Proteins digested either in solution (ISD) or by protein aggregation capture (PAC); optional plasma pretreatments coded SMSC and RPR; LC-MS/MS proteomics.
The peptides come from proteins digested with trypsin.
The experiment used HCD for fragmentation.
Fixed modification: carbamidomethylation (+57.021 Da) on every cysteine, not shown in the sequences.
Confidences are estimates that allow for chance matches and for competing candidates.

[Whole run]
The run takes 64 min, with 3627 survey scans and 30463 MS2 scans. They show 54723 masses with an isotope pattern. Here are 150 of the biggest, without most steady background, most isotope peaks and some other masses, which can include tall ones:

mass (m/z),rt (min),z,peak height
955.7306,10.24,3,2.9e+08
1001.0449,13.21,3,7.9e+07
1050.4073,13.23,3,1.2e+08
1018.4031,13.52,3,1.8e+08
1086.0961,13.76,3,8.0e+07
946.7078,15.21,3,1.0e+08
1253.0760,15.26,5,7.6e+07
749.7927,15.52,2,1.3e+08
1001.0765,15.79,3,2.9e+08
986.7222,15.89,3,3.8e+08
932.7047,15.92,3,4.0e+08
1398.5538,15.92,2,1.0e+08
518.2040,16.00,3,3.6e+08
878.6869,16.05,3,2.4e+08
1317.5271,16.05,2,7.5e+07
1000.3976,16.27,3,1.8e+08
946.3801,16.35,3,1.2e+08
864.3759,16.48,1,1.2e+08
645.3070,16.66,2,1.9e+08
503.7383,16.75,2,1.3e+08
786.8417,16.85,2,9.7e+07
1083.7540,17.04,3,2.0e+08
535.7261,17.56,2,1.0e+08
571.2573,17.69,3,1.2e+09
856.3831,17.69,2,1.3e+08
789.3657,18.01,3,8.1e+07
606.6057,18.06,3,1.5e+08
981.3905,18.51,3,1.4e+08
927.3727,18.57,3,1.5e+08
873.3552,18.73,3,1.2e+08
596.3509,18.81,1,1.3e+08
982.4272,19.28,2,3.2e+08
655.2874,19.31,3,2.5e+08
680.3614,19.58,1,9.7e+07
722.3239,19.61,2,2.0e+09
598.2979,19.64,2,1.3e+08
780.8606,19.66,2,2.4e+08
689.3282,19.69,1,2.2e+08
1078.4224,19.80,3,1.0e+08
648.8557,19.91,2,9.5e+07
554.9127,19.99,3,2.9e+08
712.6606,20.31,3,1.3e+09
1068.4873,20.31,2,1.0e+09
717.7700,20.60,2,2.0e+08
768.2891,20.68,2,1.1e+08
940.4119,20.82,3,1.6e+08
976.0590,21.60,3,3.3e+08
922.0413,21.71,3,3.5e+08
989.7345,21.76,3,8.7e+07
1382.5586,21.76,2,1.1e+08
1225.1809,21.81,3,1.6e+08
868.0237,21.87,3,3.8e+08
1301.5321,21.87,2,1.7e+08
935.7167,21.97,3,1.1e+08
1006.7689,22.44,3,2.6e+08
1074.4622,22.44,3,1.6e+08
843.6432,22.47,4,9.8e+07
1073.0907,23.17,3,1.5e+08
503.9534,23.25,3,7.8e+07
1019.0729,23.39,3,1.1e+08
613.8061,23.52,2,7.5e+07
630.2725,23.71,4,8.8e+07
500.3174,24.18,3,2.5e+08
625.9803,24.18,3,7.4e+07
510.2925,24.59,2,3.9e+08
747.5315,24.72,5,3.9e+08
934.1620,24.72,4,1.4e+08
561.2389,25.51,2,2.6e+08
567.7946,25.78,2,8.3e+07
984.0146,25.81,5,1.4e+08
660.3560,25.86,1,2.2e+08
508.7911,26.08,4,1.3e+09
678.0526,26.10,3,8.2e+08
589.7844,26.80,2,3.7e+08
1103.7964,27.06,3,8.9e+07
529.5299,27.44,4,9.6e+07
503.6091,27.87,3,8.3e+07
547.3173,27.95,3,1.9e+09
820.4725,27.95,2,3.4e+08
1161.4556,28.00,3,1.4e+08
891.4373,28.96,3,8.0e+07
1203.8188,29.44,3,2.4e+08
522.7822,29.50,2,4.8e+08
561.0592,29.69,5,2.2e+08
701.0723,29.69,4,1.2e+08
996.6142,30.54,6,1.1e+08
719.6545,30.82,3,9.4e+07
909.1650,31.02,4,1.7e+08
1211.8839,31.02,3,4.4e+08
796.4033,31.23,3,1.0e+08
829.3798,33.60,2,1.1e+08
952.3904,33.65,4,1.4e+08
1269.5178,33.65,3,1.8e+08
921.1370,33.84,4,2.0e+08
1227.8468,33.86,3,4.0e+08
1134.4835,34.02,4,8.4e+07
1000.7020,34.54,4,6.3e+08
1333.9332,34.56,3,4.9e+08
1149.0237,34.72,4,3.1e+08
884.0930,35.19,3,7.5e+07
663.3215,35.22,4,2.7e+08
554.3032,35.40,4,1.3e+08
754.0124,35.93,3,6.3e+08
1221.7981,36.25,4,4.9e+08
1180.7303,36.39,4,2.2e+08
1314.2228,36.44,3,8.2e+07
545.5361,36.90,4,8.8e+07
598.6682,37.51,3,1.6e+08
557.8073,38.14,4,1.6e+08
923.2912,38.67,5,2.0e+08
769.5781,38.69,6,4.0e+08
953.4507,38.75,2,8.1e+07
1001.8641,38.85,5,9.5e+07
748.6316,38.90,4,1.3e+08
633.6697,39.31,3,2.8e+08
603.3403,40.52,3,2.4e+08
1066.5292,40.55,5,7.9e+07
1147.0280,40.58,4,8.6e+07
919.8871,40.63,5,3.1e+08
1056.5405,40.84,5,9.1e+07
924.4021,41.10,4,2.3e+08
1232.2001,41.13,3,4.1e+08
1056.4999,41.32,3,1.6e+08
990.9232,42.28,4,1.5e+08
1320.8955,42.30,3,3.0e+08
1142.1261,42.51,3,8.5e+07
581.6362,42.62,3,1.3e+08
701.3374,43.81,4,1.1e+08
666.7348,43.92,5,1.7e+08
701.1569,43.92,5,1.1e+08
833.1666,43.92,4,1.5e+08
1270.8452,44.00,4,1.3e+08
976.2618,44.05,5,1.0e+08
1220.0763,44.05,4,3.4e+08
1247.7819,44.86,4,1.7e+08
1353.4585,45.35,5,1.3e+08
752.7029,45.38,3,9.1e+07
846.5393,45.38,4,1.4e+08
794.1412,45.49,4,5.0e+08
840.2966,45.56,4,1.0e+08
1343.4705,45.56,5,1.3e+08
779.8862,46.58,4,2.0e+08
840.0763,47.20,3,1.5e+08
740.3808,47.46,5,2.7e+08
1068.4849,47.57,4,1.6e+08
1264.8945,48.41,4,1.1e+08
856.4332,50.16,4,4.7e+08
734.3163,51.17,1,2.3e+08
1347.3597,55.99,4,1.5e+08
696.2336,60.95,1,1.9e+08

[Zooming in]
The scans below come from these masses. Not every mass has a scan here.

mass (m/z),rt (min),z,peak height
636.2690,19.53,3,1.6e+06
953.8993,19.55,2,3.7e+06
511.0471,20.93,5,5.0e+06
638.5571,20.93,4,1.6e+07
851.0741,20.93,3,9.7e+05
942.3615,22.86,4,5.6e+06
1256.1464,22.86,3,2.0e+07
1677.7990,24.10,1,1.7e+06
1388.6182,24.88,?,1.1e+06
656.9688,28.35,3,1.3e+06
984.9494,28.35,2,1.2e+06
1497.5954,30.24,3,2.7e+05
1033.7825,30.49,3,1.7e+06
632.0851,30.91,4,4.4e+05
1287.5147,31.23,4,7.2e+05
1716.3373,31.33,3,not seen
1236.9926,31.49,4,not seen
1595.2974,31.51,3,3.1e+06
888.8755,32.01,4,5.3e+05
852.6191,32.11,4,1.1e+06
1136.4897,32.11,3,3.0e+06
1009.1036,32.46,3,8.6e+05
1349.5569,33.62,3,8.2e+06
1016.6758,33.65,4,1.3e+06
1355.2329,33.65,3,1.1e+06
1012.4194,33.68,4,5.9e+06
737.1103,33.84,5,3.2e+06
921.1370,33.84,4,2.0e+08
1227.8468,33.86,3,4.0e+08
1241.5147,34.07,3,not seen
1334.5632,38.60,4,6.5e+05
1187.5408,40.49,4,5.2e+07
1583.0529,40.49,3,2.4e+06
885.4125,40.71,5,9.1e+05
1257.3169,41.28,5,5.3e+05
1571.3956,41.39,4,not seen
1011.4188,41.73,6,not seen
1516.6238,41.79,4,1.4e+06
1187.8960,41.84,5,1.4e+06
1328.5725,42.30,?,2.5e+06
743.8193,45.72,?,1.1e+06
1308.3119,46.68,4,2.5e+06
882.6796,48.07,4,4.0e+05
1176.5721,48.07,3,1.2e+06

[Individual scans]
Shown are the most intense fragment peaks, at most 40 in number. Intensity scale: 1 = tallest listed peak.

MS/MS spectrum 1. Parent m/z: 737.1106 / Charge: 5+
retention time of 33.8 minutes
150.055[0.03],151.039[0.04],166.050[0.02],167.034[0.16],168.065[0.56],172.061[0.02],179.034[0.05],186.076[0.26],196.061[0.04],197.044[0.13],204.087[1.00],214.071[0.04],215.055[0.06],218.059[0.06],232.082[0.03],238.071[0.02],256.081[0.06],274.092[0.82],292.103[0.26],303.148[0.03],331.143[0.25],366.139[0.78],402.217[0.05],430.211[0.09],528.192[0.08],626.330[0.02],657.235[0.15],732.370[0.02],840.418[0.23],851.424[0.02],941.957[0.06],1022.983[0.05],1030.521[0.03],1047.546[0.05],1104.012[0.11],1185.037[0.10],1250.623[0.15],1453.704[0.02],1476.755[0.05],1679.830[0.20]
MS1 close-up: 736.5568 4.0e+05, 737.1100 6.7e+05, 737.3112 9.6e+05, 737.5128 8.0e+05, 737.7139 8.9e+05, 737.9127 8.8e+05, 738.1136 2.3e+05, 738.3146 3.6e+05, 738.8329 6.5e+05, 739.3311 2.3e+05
Putative IDs: {"CGLVPVLAENYN(HexNAc4Hex5NeuAc2)K": 0.90}
Assignments: 168.07 HexNAc-2H2O oxonium; 186.08 HexNAc-H2O oxonium; 204.09 HexNAc oxonium; 218.06 b2; 274.09 NeuAc-H2O oxonium; 292.10 NeuAc oxonium; 303.15 a3; 331.14 b3; 366.14 HexHexNAc oxonium; 402.22 a4; 430.21 b4; 528.19 Hex2HexNAc oxonium; 626.33 b6; 657.24 HexHexNAcNeuAc oxonium; 840.42 Y1++; 851.42 y7; 941.96 Y2++; 1022.98 Y3++; 1030.52 y9-NH3; 1047.55 y9; 1104.01 Y4++; 1185.04 Y5++; 1476.76 Y0; 1679.83 Y1

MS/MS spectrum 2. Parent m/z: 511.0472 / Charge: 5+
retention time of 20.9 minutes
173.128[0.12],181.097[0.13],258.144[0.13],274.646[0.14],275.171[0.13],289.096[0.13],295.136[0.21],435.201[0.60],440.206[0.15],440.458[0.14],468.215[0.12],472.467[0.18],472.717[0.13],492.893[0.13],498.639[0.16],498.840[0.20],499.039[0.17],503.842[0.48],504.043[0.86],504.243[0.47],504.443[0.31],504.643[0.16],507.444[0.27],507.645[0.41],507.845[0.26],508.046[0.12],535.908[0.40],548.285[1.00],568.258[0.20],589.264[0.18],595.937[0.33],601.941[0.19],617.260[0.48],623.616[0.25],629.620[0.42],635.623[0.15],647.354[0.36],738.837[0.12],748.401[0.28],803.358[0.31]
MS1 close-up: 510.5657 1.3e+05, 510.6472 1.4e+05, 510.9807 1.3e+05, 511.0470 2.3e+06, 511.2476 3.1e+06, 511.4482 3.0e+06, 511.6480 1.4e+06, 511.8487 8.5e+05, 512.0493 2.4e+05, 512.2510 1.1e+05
Putative IDs: {"YRCHPGYKPTTDEPTTVICQK": 0.90}
Assignments: 258.14 y2-NH3; 274.65 y4++; 275.17 y2; 289.10 internal CQ; 435.20 y3; 492.89 b12+++; 507.44 precursor-H2O^5; 507.65 precursor-NH3^5; 507.85 precursor-NH3^5 iso1; 508.05 precursor-NH3^5 iso2; 535.91 b13+++; 548.29 y4; 568.26 b14+++; 589.26 a4; 601.94 b15+++; 617.26 b4; 635.62 b16+++; 647.35 y5; 738.84 b12++; 748.40 y6; 803.36 b13++

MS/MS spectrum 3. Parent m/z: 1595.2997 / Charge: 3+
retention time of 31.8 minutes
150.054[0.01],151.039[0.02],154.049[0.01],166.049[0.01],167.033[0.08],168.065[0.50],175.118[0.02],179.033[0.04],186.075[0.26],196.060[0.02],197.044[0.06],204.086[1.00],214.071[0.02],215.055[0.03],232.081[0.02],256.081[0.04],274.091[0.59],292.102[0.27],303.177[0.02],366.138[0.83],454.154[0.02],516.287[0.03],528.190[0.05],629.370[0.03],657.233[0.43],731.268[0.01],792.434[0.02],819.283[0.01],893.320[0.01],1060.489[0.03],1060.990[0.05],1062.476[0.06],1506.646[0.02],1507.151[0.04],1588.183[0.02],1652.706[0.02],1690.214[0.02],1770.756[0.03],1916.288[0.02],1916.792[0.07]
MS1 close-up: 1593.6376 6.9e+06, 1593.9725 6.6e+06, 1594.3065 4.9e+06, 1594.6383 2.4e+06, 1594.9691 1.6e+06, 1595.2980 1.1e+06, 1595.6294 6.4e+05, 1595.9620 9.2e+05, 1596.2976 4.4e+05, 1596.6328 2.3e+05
Putative IDs: unassigned

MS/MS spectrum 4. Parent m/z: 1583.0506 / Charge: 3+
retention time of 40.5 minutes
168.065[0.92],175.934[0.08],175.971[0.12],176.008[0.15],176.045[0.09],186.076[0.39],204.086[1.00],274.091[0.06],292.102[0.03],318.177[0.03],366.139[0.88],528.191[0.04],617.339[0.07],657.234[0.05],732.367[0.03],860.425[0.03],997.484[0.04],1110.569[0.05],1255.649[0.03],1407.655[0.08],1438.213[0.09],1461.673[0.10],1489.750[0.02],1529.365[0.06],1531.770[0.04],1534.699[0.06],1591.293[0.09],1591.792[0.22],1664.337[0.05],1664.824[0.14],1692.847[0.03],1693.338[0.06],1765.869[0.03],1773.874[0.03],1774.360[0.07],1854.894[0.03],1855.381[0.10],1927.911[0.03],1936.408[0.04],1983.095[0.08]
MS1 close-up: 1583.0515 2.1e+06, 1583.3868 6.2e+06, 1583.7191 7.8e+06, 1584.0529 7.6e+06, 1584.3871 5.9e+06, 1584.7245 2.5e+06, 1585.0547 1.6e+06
Putative IDs: {"EEQYN(HexNAc4Hex5Fuc1)STYRVVSVLTVLHQDWLNGK": 0.90}
Assignments: 168.07 HexNAc-2H2O oxonium; 186.08 HexNAc-H2O oxonium; 204.09 HexNAc oxonium; 318.18 y3; 366.14 HexHexNAc oxonium; 528.19 Hex2HexNAc oxonium; 617.34 y5; 732.37 y6; 860.43 y7; 997.48 y8; 1110.57 y9; 1489.75 Y0++; 1591.29 Y1++; 1591.79 Y1++ iso1; 1765.87 Y2+Fuc++; 1854.89 Y4++; 1855.38 Y4++ iso1

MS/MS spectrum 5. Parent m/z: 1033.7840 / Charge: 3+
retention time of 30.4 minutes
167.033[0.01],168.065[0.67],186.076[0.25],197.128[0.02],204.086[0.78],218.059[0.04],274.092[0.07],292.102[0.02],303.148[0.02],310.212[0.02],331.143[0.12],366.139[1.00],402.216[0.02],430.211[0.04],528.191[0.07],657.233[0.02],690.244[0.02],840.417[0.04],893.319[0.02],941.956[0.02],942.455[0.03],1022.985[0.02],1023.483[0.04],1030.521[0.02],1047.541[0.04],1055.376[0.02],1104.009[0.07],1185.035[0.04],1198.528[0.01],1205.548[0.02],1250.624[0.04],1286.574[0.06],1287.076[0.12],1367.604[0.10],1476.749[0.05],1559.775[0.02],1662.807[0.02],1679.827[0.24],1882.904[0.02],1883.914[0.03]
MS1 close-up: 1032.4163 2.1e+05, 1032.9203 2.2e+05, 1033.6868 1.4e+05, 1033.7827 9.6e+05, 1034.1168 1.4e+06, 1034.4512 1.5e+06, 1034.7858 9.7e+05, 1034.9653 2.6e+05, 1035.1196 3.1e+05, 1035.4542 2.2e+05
Putative IDs: {"CGLVPVLAENYNK plus an N-glycan near 1623 Da; its composition is open": 0.90}
Assignments: 168.07 HexNAc-2H2O oxonium; 186.08 HexNAc-H2O oxonium; 197.13 internal VP; 204.09 HexNAc oxonium; 218.06 b2; 303.15 a3; 310.21 internal LVP; 331.14 b3; 366.14 HexHexNAc oxonium; 402.22 a4; 430.21 b4; 528.19 Hex2HexNAc oxonium; 840.42 Y1++; 941.96 Y2++; 942.46 Y2++ iso1; 1022.99 Y3++; 1023.48 Y3++ iso1; 1030.52 y9-NH3; 1047.54 y9; 1104.01 Y4++; 1185.04 Y5++; 1476.75 Y0; 1679.83 Y1; 1882.90 Y2; 1883.91 Y2 iso1

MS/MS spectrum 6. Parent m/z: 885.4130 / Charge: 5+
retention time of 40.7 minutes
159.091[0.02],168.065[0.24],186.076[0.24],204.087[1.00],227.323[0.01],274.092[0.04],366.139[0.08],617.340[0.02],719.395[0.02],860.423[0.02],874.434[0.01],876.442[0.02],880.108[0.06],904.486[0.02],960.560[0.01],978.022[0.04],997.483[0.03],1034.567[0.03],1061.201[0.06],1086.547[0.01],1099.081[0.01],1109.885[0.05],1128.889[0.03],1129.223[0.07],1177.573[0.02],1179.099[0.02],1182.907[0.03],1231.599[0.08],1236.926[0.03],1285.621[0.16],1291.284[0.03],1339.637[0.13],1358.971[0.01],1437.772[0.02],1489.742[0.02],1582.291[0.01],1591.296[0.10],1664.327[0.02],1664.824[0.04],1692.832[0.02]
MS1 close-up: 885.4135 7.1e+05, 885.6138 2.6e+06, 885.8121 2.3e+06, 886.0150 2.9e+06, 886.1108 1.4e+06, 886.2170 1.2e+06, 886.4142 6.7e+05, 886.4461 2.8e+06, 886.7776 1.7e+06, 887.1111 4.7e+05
Putative IDs: no reliable match

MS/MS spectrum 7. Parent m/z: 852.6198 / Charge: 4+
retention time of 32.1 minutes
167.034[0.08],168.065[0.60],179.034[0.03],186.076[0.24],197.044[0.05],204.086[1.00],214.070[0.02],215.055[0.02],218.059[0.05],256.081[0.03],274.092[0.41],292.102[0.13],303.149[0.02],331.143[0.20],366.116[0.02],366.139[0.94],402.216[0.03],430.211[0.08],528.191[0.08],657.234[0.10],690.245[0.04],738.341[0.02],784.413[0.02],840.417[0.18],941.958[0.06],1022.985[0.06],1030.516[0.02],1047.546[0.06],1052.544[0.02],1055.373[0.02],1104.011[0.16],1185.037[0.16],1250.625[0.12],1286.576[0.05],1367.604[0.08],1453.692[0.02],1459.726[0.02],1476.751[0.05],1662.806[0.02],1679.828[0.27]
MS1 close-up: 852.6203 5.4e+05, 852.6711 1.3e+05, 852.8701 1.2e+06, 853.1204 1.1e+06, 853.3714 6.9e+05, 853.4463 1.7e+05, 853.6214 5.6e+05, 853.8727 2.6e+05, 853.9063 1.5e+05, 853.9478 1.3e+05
Putative IDs: {"CGLVPVLAENYNK plus an N-glycan near 1931 Da; its composition is open": 0.90}
Assignments: 168.07 HexNAc-2H2O oxonium; 186.08 HexNAc-H2O oxonium; 204.09 HexNAc oxonium; 218.06 b2; 303.15 a3; 331.14 b3; 366.14 HexHexNAc oxonium; 402.22 a4; 430.21 b4; 528.19 Hex2HexNAc oxonium; 738.34 y6; 840.42 Y1++; 941.96 Y2++; 1022.99 Y3++; 1030.52 y9-NH3; 1047.55 y9; 1104.01 Y4++; 1185.04 Y5++; 1476.75 Y0; 1679.83 Y1

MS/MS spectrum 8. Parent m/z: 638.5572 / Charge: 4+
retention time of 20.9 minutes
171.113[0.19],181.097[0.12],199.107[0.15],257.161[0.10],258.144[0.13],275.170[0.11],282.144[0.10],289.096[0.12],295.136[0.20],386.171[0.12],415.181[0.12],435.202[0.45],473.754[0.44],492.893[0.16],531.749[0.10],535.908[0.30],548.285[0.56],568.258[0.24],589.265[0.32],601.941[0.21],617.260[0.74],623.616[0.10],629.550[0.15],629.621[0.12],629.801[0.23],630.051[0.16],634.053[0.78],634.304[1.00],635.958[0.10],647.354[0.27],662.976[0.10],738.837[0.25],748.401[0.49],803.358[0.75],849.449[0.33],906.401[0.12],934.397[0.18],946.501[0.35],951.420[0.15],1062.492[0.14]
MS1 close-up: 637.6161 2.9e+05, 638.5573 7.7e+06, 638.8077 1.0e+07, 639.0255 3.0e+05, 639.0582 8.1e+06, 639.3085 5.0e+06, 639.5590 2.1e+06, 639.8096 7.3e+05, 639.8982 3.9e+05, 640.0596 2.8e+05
Same neutral mass as scan 2, in a different charge state and at about the same time. The peaks in common include scan 2's b13+++, b14+++, b15+++, y2, y3, y4, y5 and y6.
Putative IDs: {"YRCHPGYKPTTDEPTTVICQK": 0.99}
Assignments: 171.11 internal PT-CO; 181.10 internal PT-H2O; 199.11 internal PT; 257.16 y2-H2O; 258.14 y2-NH3; 275.17 y2; 289.10 internal CQ; 386.17 b6++; 415.18 internal PTTD; 435.20 y3; 473.75 y8++; 492.89 b12+++; 531.75 b8++; 535.91 b13+++; 548.29 y4; 568.26 b14+++; 589.27 a4; 601.94 b15+++; 617.26 b4; 634.05 precursor-H2O++++; 634.30 precursor-NH3++++; 647.35 y5; 738.84 b12++; 748.40 y6; 803.36 b13++; 849.45 y7; 906.40 a7; 934.40 b7; 946.50 y8; 1062.49 b8

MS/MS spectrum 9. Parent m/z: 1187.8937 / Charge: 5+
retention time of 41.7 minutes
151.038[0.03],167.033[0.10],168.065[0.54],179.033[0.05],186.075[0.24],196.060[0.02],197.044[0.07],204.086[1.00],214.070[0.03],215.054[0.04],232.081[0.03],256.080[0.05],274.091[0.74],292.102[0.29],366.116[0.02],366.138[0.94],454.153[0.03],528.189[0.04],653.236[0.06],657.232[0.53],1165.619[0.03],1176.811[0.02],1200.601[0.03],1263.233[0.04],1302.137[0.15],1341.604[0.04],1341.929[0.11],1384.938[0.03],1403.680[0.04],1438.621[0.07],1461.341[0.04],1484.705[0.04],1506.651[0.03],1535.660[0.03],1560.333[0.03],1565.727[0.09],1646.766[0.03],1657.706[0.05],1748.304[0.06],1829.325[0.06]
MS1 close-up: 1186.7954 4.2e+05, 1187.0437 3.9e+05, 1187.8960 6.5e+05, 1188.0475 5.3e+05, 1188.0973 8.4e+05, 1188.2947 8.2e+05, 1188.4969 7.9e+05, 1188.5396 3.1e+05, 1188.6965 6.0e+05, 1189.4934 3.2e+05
Putative IDs: not identified

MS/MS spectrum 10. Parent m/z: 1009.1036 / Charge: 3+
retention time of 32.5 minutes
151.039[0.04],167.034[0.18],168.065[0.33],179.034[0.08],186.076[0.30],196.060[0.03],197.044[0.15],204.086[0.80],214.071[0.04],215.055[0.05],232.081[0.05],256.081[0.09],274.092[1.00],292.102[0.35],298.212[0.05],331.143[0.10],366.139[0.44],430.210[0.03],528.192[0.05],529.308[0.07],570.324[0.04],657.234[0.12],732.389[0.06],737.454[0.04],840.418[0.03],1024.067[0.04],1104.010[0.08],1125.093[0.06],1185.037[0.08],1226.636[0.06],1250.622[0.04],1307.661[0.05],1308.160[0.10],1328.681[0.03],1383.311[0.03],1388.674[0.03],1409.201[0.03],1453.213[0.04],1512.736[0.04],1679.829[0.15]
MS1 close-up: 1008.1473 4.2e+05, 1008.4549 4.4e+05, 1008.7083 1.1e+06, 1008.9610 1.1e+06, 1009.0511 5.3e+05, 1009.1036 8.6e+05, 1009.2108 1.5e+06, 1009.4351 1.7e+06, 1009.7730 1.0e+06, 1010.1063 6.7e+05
Putative IDs: unassigned

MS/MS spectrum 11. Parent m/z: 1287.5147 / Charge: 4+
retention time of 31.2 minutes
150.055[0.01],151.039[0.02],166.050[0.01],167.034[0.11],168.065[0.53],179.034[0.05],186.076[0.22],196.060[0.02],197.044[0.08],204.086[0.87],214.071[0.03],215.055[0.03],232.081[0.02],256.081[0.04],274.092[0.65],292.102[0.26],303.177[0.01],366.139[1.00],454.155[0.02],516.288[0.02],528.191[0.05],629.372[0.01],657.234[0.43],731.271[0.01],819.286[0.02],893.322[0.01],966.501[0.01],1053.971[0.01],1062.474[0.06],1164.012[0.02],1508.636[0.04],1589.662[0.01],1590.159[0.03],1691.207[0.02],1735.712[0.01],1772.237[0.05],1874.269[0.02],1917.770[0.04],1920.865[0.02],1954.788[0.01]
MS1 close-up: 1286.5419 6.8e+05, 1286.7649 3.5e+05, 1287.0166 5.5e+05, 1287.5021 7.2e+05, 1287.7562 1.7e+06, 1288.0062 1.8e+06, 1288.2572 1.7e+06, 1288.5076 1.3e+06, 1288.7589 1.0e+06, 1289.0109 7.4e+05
Putative IDs: {"QNQCFYNSSYLNVQR carrying about 3226 Da of N-glycan of unsettled composition": 0.90}
Assignments: 168.07 HexNAc-2H2O oxonium; 186.08 HexNAc-H2O oxonium; 204.09 HexNAc oxonium; 274.09 NeuAc-H2O oxonium; 292.10 NeuAc oxonium; 303.18 y2; 366.14 HexHexNAc oxonium; 516.29 y4; 528.19 Hex2HexNAc oxonium; 629.37 y5; 657.23 HexHexNAcNeuAc oxonium; 966.50 y8; 1062.47 Y1++; 1164.01 Y2++; 1920.87 Y0

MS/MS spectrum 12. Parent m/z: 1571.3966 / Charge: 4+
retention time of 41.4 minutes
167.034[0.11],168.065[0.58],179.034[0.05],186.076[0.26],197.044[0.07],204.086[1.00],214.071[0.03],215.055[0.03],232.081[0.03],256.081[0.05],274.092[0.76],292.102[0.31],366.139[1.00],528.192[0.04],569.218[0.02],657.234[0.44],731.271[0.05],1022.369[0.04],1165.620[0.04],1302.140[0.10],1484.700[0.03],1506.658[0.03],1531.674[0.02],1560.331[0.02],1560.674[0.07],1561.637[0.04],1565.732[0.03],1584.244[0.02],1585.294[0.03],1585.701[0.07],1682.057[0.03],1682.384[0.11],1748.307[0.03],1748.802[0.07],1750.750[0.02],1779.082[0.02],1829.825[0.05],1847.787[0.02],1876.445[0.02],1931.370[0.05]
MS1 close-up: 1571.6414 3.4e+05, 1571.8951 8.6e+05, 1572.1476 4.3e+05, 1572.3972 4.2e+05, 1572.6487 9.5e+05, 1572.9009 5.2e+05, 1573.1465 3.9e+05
Putative IDs: unassigned

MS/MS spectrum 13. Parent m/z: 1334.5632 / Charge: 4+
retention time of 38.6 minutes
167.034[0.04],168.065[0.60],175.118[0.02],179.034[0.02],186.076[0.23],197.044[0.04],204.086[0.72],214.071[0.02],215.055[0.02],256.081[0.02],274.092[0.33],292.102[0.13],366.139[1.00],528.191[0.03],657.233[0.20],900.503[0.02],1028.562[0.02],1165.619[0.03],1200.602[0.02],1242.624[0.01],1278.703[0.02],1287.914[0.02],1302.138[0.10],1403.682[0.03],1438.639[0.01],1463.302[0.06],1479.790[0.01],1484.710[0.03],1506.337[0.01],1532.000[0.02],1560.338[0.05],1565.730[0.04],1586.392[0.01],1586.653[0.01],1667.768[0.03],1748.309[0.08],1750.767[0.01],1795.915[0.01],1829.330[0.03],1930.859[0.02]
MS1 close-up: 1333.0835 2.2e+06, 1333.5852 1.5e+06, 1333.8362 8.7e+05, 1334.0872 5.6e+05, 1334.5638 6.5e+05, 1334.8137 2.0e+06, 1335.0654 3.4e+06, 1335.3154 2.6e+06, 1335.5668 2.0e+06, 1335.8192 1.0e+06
Putative IDs: {"FN(HexNAc6Hex7NeuAc2)LTETSEAEIHQSFQHLLR": 0.90}
Assignments: 168.07 HexNAc-2H2O oxonium; 175.12 y1; 186.08 HexNAc-H2O oxonium; 204.09 HexNAc oxonium; 274.09 NeuAc-H2O oxonium; 292.10 NeuAc oxonium; 366.14 HexHexNAc oxonium; 528.19 Hex2HexNAc oxonium; 657.23 HexHexNAcNeuAc oxonium; 900.50 y7; 1028.56 y8; 1165.62 y9; 1200.60 Y0++; 1278.70 y10; 1302.14 Y1++; 1403.68 Y2++; 1484.71 Y3++; 1565.73 Y4++; 1795.92 y15

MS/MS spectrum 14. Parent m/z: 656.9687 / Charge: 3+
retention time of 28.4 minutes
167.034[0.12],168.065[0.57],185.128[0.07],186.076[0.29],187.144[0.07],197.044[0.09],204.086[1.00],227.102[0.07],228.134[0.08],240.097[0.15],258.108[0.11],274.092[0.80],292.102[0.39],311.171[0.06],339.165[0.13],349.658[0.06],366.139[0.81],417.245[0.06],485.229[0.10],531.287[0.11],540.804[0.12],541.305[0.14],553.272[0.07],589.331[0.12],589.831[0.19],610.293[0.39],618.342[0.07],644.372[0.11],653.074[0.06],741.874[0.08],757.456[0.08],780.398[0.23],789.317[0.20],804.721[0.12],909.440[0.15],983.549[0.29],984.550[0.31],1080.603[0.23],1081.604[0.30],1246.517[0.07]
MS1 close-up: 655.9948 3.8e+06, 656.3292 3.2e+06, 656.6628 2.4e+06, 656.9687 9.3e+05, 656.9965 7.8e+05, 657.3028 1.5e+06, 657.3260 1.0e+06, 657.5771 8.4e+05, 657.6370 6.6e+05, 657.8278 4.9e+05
Putative IDs: {"LAACLEGNCAEGLGTNYR": 0.90}
Assignments: 185.13 b2; 553.27 y4; 610.29 y5; 780.40 y7; 909.44 y8; 1246.52 b12
Probably mixed in: EQVQSCGPPPELLNGNVK (3+), giving 258.11 b2; 417.25 y4; 531.29 y5; 644.37 y6; 757.46 y7; 789.32 b7; 983.55 y9; 1080.60 y10

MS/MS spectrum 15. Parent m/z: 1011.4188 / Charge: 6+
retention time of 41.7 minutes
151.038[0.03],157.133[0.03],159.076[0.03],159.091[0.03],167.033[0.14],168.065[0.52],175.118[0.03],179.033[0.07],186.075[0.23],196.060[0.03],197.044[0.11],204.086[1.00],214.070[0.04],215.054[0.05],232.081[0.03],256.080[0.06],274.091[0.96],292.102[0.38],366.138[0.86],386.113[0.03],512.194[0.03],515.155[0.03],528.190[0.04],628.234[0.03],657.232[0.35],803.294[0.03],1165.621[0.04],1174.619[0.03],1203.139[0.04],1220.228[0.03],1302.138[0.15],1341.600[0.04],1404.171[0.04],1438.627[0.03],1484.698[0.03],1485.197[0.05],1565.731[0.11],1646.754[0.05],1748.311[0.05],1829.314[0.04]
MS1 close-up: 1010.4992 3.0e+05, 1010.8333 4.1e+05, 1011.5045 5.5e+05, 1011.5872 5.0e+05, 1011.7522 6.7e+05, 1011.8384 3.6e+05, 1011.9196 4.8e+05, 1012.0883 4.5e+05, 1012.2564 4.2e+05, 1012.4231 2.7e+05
Putative IDs: no peptide assigned

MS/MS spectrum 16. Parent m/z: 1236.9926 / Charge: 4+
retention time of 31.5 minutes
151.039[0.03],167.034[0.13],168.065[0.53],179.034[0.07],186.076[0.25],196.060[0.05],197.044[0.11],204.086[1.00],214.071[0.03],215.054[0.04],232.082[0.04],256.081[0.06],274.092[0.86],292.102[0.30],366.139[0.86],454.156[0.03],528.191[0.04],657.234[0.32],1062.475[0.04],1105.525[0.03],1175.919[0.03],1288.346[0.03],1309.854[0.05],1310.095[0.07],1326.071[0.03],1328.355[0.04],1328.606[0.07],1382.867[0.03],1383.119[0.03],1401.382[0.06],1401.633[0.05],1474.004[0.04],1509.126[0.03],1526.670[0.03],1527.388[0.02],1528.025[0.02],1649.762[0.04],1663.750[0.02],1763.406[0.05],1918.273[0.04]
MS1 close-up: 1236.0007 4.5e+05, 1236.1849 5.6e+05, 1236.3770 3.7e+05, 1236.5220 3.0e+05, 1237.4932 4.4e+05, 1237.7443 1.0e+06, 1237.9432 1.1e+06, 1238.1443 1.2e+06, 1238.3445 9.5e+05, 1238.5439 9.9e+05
Putative IDs: unidentified

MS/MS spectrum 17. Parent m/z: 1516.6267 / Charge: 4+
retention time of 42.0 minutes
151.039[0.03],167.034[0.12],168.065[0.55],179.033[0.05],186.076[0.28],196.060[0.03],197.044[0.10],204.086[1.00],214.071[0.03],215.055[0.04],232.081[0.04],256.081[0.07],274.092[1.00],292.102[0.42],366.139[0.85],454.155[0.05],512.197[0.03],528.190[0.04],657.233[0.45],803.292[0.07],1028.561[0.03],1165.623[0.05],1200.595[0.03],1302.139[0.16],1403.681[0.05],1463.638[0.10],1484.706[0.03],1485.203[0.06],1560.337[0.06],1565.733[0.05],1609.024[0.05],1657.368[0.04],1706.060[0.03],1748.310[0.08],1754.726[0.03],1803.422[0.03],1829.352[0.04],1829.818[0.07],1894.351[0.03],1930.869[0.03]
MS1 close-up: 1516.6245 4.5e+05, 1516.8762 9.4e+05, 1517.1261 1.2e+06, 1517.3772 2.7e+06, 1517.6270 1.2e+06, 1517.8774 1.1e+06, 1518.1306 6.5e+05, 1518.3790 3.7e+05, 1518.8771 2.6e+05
Putative IDs: none found

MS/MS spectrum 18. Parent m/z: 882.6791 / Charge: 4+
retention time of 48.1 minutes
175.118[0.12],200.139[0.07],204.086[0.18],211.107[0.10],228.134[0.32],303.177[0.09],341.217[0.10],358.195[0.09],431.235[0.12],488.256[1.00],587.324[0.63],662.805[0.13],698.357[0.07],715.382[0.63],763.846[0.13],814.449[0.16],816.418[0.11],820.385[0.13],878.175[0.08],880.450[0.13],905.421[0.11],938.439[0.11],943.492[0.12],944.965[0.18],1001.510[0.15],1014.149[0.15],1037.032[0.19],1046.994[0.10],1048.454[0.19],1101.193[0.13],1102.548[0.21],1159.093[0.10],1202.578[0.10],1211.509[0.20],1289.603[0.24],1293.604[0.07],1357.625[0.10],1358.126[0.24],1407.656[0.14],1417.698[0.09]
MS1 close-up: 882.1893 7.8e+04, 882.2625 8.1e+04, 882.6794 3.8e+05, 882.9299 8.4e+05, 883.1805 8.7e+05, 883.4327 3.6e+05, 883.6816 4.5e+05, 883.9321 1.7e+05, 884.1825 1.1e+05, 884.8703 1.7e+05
Putative IDs: {"VQLSNDFDEYIMAIEQTIKSGSDEVQVGQQR": 0.99}
Assignments: 175.12 y1; 200.14 a2; 211.11 b2-NH3; 228.13 b2; 303.18 y2; 341.22 b3; 358.20 y6++; 431.24 y3; 488.26 y4; 587.32 y5; 698.36 y6-NH3; 715.38 y6; 814.45 y7; 816.42 y15++; 878.18 precursor-H2O++++; 880.45 y16++; 943.49 y8; 944.97 y17++; 1001.51 y18++; 1037.03 y19++; 1048.45 b9; 1102.55 y20++; 1159.09 y21++; 1202.58 y11; 1211.51 b10; 1289.60 y12; 1357.63 b24++; 1358.13 b24++ iso1; 1417.70 y13

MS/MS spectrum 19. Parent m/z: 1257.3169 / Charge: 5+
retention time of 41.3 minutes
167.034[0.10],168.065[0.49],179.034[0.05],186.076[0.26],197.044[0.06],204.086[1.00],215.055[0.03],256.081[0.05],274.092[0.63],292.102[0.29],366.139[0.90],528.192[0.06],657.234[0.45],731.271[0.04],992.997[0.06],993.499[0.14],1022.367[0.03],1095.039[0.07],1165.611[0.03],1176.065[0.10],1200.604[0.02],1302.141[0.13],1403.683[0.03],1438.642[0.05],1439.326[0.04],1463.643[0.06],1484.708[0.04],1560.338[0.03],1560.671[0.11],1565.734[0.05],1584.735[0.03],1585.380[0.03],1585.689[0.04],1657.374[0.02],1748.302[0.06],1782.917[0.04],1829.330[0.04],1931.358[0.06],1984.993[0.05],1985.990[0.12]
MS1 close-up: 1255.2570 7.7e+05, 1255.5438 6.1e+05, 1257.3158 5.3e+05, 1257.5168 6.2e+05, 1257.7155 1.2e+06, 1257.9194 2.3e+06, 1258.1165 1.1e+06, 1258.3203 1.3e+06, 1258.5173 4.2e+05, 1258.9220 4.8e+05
Putative IDs: none found

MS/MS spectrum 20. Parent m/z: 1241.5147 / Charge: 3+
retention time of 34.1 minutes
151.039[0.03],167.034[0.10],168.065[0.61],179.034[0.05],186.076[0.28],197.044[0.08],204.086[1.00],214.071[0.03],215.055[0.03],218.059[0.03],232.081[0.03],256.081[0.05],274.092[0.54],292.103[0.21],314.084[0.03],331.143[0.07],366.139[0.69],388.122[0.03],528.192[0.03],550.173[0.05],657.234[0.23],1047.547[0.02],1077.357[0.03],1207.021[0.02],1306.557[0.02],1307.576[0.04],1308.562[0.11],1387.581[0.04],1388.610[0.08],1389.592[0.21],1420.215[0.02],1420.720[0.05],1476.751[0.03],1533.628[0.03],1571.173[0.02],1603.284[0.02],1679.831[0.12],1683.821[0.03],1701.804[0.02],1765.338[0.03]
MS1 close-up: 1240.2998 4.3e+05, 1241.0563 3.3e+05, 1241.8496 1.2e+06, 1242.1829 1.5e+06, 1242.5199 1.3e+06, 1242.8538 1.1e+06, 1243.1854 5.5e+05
Putative IDs: {"CGLVPVLAENYN(HexNAc5Hex4NeuAc2)K": 0.90}
Assignments: 168.07 HexNAc-2H2O oxonium; 186.08 HexNAc-H2O oxonium; 204.09 HexNAc oxonium; 218.06 b2; 274.09 NeuAc-H2O oxonium; 292.10 NeuAc oxonium; 331.14 b3; 366.14 HexHexNAc oxonium; 528.19 Hex2HexNAc oxonium; 657.23 HexHexNAcNeuAc oxonium; 1047.55 y9; 1476.75 Y0; 1679.83 Y1

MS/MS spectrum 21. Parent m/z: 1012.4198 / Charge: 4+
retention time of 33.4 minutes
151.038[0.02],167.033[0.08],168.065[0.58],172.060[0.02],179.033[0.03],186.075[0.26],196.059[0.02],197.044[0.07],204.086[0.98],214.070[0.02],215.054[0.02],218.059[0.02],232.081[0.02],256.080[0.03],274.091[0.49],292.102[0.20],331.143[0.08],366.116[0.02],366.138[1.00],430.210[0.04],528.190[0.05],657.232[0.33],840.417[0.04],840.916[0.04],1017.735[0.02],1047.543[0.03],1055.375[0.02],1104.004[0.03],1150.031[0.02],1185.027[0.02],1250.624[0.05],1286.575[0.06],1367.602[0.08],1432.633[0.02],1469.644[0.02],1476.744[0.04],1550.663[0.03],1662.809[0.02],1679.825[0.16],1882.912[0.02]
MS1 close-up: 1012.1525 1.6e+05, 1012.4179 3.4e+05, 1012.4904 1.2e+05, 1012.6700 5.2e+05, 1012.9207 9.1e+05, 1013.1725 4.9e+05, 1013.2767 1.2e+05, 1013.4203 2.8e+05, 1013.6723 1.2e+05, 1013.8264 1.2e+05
Putative IDs: {"CGLVPVLAENYN(HexNAc5Hex6NeuAc2)K": 0.90}
Assignments: 168.07 HexNAc-2H2O oxonium; 186.08 HexNAc-H2O oxonium; 204.09 HexNAc oxonium; 218.06 b2; 274.09 NeuAc-H2O oxonium; 292.10 NeuAc oxonium; 331.14 b3; 366.14 HexHexNAc oxonium; 430.21 b4; 528.19 Hex2HexNAc oxonium; 657.23 HexHexNAcNeuAc oxonium; 840.42 Y1++; 840.92 Y1++ iso1; 1047.54 y9; 1104.00 Y4++; 1185.03 Y5++; 1476.74 Y0; 1679.83 Y1; 1882.91 Y2

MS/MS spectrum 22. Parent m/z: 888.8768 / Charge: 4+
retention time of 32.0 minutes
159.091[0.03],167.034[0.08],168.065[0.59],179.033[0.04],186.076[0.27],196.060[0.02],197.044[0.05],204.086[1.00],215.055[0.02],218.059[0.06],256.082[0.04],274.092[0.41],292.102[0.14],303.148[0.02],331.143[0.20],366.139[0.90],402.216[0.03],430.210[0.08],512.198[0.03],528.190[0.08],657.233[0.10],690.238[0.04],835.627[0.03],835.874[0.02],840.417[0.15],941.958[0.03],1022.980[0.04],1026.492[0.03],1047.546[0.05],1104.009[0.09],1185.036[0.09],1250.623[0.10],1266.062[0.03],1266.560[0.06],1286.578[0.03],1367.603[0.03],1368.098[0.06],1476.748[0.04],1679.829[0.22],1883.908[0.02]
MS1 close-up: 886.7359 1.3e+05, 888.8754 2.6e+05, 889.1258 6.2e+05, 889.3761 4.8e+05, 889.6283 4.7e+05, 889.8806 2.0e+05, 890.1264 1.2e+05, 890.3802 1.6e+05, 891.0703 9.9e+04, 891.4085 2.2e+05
Putative IDs: {"CGLVPVLAENYNK with an N-glycan of about 2076 Da, composition not settled": 0.90}
Assignments: 168.07 HexNAc-2H2O oxonium; 186.08 HexNAc-H2O oxonium; 204.09 HexNAc oxonium; 218.06 b2; 274.09 NeuAc-H2O oxonium; 292.10 NeuAc oxonium; 303.15 a3; 331.14 b3; 366.14 HexHexNAc oxonium; 402.22 a4; 430.21 b4; 528.19 Hex2HexNAc oxonium; 657.23 HexHexNAcNeuAc oxonium; 840.42 Y1++; 941.96 Y2++; 1022.98 Y3++; 1047.55 y9; 1104.01 Y4++; 1185.04 Y5++; 1476.75 Y0; 1679.83 Y1

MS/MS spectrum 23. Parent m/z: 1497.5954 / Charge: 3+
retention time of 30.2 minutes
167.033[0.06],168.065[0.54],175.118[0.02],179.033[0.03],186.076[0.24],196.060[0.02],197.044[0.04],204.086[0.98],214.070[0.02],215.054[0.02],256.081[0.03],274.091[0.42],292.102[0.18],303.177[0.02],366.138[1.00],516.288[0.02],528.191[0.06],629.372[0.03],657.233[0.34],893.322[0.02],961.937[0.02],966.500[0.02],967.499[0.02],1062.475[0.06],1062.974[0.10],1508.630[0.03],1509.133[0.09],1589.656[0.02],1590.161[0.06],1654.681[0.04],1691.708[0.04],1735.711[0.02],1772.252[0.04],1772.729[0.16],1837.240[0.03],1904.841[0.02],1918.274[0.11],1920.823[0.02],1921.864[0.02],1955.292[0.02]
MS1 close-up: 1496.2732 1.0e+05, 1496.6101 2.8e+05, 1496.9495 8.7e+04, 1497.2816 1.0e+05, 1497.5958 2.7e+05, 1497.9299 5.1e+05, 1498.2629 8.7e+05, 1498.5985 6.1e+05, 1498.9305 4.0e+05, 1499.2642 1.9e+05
Putative IDs: unidentified

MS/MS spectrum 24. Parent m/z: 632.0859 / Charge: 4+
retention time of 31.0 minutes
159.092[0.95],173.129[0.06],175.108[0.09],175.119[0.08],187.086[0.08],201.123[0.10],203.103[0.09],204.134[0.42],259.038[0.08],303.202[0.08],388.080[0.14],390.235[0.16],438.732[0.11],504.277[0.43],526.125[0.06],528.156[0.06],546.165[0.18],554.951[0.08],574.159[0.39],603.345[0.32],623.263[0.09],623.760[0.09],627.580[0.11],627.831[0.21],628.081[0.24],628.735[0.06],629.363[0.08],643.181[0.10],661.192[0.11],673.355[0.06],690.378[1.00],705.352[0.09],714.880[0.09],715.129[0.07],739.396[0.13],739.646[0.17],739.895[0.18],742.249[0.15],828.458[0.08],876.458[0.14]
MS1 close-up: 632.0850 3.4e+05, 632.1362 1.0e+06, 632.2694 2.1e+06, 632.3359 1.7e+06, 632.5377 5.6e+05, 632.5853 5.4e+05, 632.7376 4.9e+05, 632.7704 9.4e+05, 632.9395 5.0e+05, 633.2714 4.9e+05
Putative IDs: {"QEDMKGHFSISIPVKSDIAPVAR": 0.60}
Assignments: 175.12 y1; 627.58 precursor-H2O++++; 627.83 precursor-NH3++++; 628.08 precursor-NH3++++ iso1; 828.46 y8

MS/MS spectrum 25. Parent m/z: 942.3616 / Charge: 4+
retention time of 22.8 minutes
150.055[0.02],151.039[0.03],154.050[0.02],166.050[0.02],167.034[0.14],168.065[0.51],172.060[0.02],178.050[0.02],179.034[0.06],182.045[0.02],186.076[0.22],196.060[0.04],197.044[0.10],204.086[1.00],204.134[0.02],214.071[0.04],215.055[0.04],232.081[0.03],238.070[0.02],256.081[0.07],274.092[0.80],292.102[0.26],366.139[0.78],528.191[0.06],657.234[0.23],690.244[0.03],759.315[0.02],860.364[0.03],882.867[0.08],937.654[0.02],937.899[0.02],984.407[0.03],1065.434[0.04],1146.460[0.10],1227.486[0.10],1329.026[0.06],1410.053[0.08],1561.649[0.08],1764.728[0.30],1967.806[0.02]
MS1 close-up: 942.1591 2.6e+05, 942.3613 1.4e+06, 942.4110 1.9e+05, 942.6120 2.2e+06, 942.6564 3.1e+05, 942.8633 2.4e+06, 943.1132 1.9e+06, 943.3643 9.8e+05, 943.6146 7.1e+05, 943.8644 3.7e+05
Putative IDs: {"ISEEN(HexNAc4Hex5NeuAc2)ETTCYMGK": 0.90}
Assignments: 168.07 HexNAc-2H2O oxonium; 186.08 HexNAc-H2O oxonium; 204.09 HexNAc oxonium; 204.13 y2; 274.09 NeuAc-H2O oxonium; 292.10 NeuAc oxonium; 366.14 HexHexNAc oxonium; 528.19 Hex2HexNAc oxonium; 657.23 HexHexNAcNeuAc oxonium; 759.32 y6; 860.36 y7; 882.87 Y1++; 984.41 Y2++; 1065.43 Y3++; 1146.46 Y4++; 1227.49 b10; 1561.65 Y0; 1764.73 Y1; 1967.81 Y2

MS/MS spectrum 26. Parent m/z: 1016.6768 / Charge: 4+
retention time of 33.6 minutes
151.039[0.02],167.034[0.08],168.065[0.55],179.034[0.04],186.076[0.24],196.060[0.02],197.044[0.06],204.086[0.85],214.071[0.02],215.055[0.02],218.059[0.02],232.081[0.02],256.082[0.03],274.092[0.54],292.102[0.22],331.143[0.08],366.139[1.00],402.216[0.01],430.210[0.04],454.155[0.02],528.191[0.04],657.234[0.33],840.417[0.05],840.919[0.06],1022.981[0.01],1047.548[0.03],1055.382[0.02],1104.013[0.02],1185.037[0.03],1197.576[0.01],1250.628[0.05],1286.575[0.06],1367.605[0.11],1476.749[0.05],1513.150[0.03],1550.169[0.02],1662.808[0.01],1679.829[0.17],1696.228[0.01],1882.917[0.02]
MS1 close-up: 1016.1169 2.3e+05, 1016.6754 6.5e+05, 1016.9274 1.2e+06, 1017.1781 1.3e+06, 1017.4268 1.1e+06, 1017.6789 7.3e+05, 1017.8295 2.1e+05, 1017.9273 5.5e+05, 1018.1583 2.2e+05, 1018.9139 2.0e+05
Putative IDs: {"CGLVPVLAENYNK plus an N-glycan near 2587 Da; its composition is open": 0.90}
Assignments: 168.07 HexNAc-2H2O oxonium; 186.08 HexNAc-H2O oxonium; 204.09 HexNAc oxonium; 218.06 b2; 274.09 NeuAc-H2O oxonium; 292.10 NeuAc oxonium; 331.14 b3; 366.14 HexHexNAc oxonium; 402.22 a4; 430.21 b4; 528.19 Hex2HexNAc oxonium; 657.23 HexHexNAcNeuAc oxonium; 840.42 Y1++; 840.92 Y1++ iso1; 1022.98 Y3++; 1047.55 y9; 1104.01 Y4++; 1185.04 Y5++; 1476.75 Y0; 1679.83 Y1; 1882.92 Y2

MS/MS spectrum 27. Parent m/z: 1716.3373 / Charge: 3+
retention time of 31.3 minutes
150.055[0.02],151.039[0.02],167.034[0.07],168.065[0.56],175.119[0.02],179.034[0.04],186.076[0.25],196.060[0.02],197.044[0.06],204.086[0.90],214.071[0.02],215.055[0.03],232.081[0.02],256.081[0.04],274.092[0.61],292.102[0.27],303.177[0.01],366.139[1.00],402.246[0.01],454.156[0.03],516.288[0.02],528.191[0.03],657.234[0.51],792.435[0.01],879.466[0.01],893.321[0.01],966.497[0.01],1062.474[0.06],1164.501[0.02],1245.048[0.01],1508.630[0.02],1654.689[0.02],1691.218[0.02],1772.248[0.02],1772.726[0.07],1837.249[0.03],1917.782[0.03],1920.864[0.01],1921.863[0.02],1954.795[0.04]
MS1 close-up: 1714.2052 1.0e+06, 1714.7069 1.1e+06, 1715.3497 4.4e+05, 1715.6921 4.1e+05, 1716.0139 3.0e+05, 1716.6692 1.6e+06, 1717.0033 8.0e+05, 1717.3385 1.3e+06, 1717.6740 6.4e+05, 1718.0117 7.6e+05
Putative IDs: {"QNQCFYNSSYLNVQR and an N-glycan of composition HexNAc6Hex7NeuAc3 (+3226.132 Da), position not fixed by the fragments": 0.90}
Assignments: 168.07 HexNAc-2H2O oxonium; 175.12 y1; 186.08 HexNAc-H2O oxonium; 204.09 HexNAc oxonium; 274.09 NeuAc-H2O oxonium; 292.10 NeuAc oxonium; 303.18 y2; 366.14 HexHexNAc oxonium; 402.25 y3; 516.29 y4; 528.19 Hex2HexNAc oxonium; 657.23 HexHexNAcNeuAc oxonium; 792.44 y6; 879.47 y7; 966.50 y8; 1062.47 Y1++; 1245.05 Y3++; 1920.86 Y0; 1921.86 Y0 iso1

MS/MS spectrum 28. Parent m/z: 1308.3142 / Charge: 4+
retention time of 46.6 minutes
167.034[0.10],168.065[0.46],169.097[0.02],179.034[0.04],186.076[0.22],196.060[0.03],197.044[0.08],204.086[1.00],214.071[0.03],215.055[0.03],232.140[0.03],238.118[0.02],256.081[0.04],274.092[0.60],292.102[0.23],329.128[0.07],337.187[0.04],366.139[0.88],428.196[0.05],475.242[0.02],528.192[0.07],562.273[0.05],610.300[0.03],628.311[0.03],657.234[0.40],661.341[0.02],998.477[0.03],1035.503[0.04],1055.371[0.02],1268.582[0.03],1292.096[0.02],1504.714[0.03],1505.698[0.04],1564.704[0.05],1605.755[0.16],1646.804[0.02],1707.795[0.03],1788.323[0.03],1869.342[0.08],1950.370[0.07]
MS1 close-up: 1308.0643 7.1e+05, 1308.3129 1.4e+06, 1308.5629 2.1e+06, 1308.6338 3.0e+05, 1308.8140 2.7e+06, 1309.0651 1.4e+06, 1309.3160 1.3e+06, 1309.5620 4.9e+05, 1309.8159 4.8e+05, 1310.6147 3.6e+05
Putative IDs: {"SIPACVPWSPYLFQPNDTCIVSGWGR, glycosylated (about 2223 Da of glycan, composition uncertain)": 0.90}
Assignments: 168.07 HexNAc-2H2O oxonium; 169.10 internal PA; 186.08 HexNAc-H2O oxonium; 204.09 HexNAc oxonium; 232.14 y2; 329.13 internal PAC; 366.14 HexHexNAc oxonium; 428.20 internal PACV; 475.24 y4; 528.19 Hex2HexNAc oxonium; 562.27 y5; 610.30 b6-H2O; 628.31 b6; 661.34 y6; 998.48 b9; 1035.50 y9; 1605.76 Y1++; 1646.80 b14; 1788.32 Y3++; 1869.34 Y4++; 1950.37 Y5++

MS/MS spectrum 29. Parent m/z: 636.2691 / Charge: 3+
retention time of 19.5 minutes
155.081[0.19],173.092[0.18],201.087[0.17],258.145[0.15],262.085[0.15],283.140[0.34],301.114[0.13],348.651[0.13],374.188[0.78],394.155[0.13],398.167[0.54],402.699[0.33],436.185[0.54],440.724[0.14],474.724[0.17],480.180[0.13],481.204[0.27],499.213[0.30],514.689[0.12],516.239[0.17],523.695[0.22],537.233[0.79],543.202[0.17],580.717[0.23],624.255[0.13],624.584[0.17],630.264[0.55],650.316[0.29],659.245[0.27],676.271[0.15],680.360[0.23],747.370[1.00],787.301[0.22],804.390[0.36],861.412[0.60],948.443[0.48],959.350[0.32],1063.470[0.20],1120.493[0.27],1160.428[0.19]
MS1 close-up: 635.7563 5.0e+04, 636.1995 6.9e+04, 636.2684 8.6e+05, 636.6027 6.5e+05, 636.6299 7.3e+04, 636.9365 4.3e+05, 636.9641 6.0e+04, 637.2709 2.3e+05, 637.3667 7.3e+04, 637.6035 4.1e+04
Putative IDs: {"PGQDTCQGDSGGPLTCEK": 0.99}
Assignments: 155.08 b2; 258.15 y2-H2O; 262.09 internal TC; 283.14 b3; 301.11 internal GQD; 374.19 y6++; 398.17 b4; 402.70 y7++; 436.19 y3; 474.72 y9++; 481.20 b5-H2O; 499.21 b5; 537.23 y4; 630.26 precursor-H2O+++; 650.32 y5; 659.25 b6; 747.37 y6; 787.30 b7; 804.39 y7; 861.41 y8; 948.44 y9; 959.35 b9; 1063.47 y10; 1120.49 y11; 1160.43 b12

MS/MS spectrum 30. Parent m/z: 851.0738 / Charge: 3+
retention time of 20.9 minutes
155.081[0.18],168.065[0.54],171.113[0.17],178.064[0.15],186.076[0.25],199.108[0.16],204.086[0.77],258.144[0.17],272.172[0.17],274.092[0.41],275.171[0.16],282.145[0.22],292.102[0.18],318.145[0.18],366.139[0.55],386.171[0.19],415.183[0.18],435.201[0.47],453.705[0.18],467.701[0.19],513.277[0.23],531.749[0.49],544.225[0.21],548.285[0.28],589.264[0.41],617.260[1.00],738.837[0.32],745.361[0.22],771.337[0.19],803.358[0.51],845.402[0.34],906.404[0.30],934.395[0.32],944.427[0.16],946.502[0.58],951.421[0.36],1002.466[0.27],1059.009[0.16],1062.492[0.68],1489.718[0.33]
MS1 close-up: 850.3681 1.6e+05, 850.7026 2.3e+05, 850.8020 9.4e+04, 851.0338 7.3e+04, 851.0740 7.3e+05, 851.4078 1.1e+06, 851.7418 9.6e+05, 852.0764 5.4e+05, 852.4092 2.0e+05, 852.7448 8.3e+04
Same neutral mass as scan 2, at another charge and at about the same time. Recurring here: that scan's b4, b12++, b13++, y2, y3 and y4.
Putative IDs: {"YRCHPGYKPTTDEPTTVICQK": 0.90}
Assignments: 155.08 internal PG; 171.11 internal PT-CO; 199.11 internal PT; 258.14 y2-NH3; 275.17 y2; 318.15 internal PGY; 386.17 b6++; 415.18 internal PTTD; 435.20 y3; 467.70 b7++; 531.75 b8++; 544.23 internal PTTDE; 548.29 y4; 589.26 a4; 617.26 b4; 738.84 b12++; 745.36 y13++; 771.34 b6; 803.36 b13++; 845.40 precursor-NH3+++; 906.40 a7; 934.40 b7; 946.50 y8; 1002.47 b17++; 1059.01 b18++; 1062.49 b8; 1489.72 y13

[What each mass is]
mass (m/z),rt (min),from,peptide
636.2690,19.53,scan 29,PGQDTCQGDSGGPLTCEK
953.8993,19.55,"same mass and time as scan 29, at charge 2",PGQDTCQGDSGGPLTCEK
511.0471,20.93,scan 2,YRCHPGYKPTTDEPTTVICQK
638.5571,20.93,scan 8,YRCHPGYKPTTDEPTTVICQK
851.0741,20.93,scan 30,YRCHPGYKPTTDEPTTVICQK
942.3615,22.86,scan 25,ISEEN(HexNAc4Hex5NeuAc2)ETTCYMGK
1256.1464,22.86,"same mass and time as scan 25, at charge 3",ISEEN(HexNAc4Hex5NeuAc2)ETTCYMGK
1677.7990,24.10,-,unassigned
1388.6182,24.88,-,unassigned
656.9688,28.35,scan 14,LAACLEGNCAEGLGTNYR
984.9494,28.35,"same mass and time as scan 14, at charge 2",LAACLEGNCAEGLGTNYR
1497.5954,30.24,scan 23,unassigned
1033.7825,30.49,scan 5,"CGLVPVLAENYNK, glycosylated (about 1623 Da of glycan, composition uncertain)"
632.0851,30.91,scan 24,QEDMKGHFSISIPVKSDIAPVAR (uncertain)
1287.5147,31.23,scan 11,QNQCFYNSSYLNVQR carrying about 3226 Da of N-glycan of unsettled composition
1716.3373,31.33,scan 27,"QNQCFYNSSYLNVQR plus an N-glycan of composition HexNAc6Hex7NeuAc3 (+3226.132 Da), site not determined"
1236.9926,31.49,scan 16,unassigned
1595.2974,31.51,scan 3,unassigned
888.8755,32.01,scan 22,"CGLVPVLAENYNK, glycosylated (about 2076 Da of glycan, composition uncertain)"
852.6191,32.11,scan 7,CGLVPVLAENYNK carrying about 1931 Da of N-glycan of unsettled composition
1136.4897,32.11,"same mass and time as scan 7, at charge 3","CGLVPVLAENYNK with an N-glycan of about 1931 Da, composition not settled"
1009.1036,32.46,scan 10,unassigned
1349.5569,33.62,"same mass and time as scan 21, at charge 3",CGLVPVLAENYN(HexNAc5Hex6NeuAc2)K
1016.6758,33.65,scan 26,CGLVPVLAENYNK carrying about 2587 Da of N-glycan of unsettled composition
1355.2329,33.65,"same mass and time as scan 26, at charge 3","CGLVPVLAENYNK, glycosylated (about 2587 Da of glycan, composition uncertain)"
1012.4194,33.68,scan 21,CGLVPVLAENYN(HexNAc5Hex6NeuAc2)K
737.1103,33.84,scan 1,CGLVPVLAENYN(HexNAc4Hex5NeuAc2)K
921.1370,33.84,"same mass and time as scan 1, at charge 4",CGLVPVLAENYN(HexNAc4Hex5NeuAc2)K
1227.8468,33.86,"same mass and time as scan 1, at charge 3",CGLVPVLAENYN(HexNAc4Hex5NeuAc2)K
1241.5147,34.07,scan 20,CGLVPVLAENYN(HexNAc5Hex4NeuAc2)K
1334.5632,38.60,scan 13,FN(HexNAc6Hex7NeuAc2)LTETSEAEIHQSFQHLLR
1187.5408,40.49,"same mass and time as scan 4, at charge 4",EEQYN(HexNAc4Hex5Fuc1)STYRVVSVLTVLHQDWLNGK
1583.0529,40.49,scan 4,EEQYN(HexNAc4Hex5Fuc1)STYRVVSVLTVLHQDWLNGK
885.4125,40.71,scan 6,unassigned
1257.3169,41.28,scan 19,unassigned
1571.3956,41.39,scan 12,unassigned
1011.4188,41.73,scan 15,unassigned
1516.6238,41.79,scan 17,unassigned
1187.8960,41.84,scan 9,unassigned
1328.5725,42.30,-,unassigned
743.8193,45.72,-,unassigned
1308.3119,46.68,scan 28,SIPACVPWSPYLFQPNDTCIVSGWGR plus an N-glycan near 2223 Da; its composition is open
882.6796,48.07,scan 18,VQLSNDFDEYIMAIEQTIKSGSDEVQVGQQR
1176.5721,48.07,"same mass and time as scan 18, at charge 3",VQLSNDFDEYIMAIEQTIKSGSDEVQVGQQR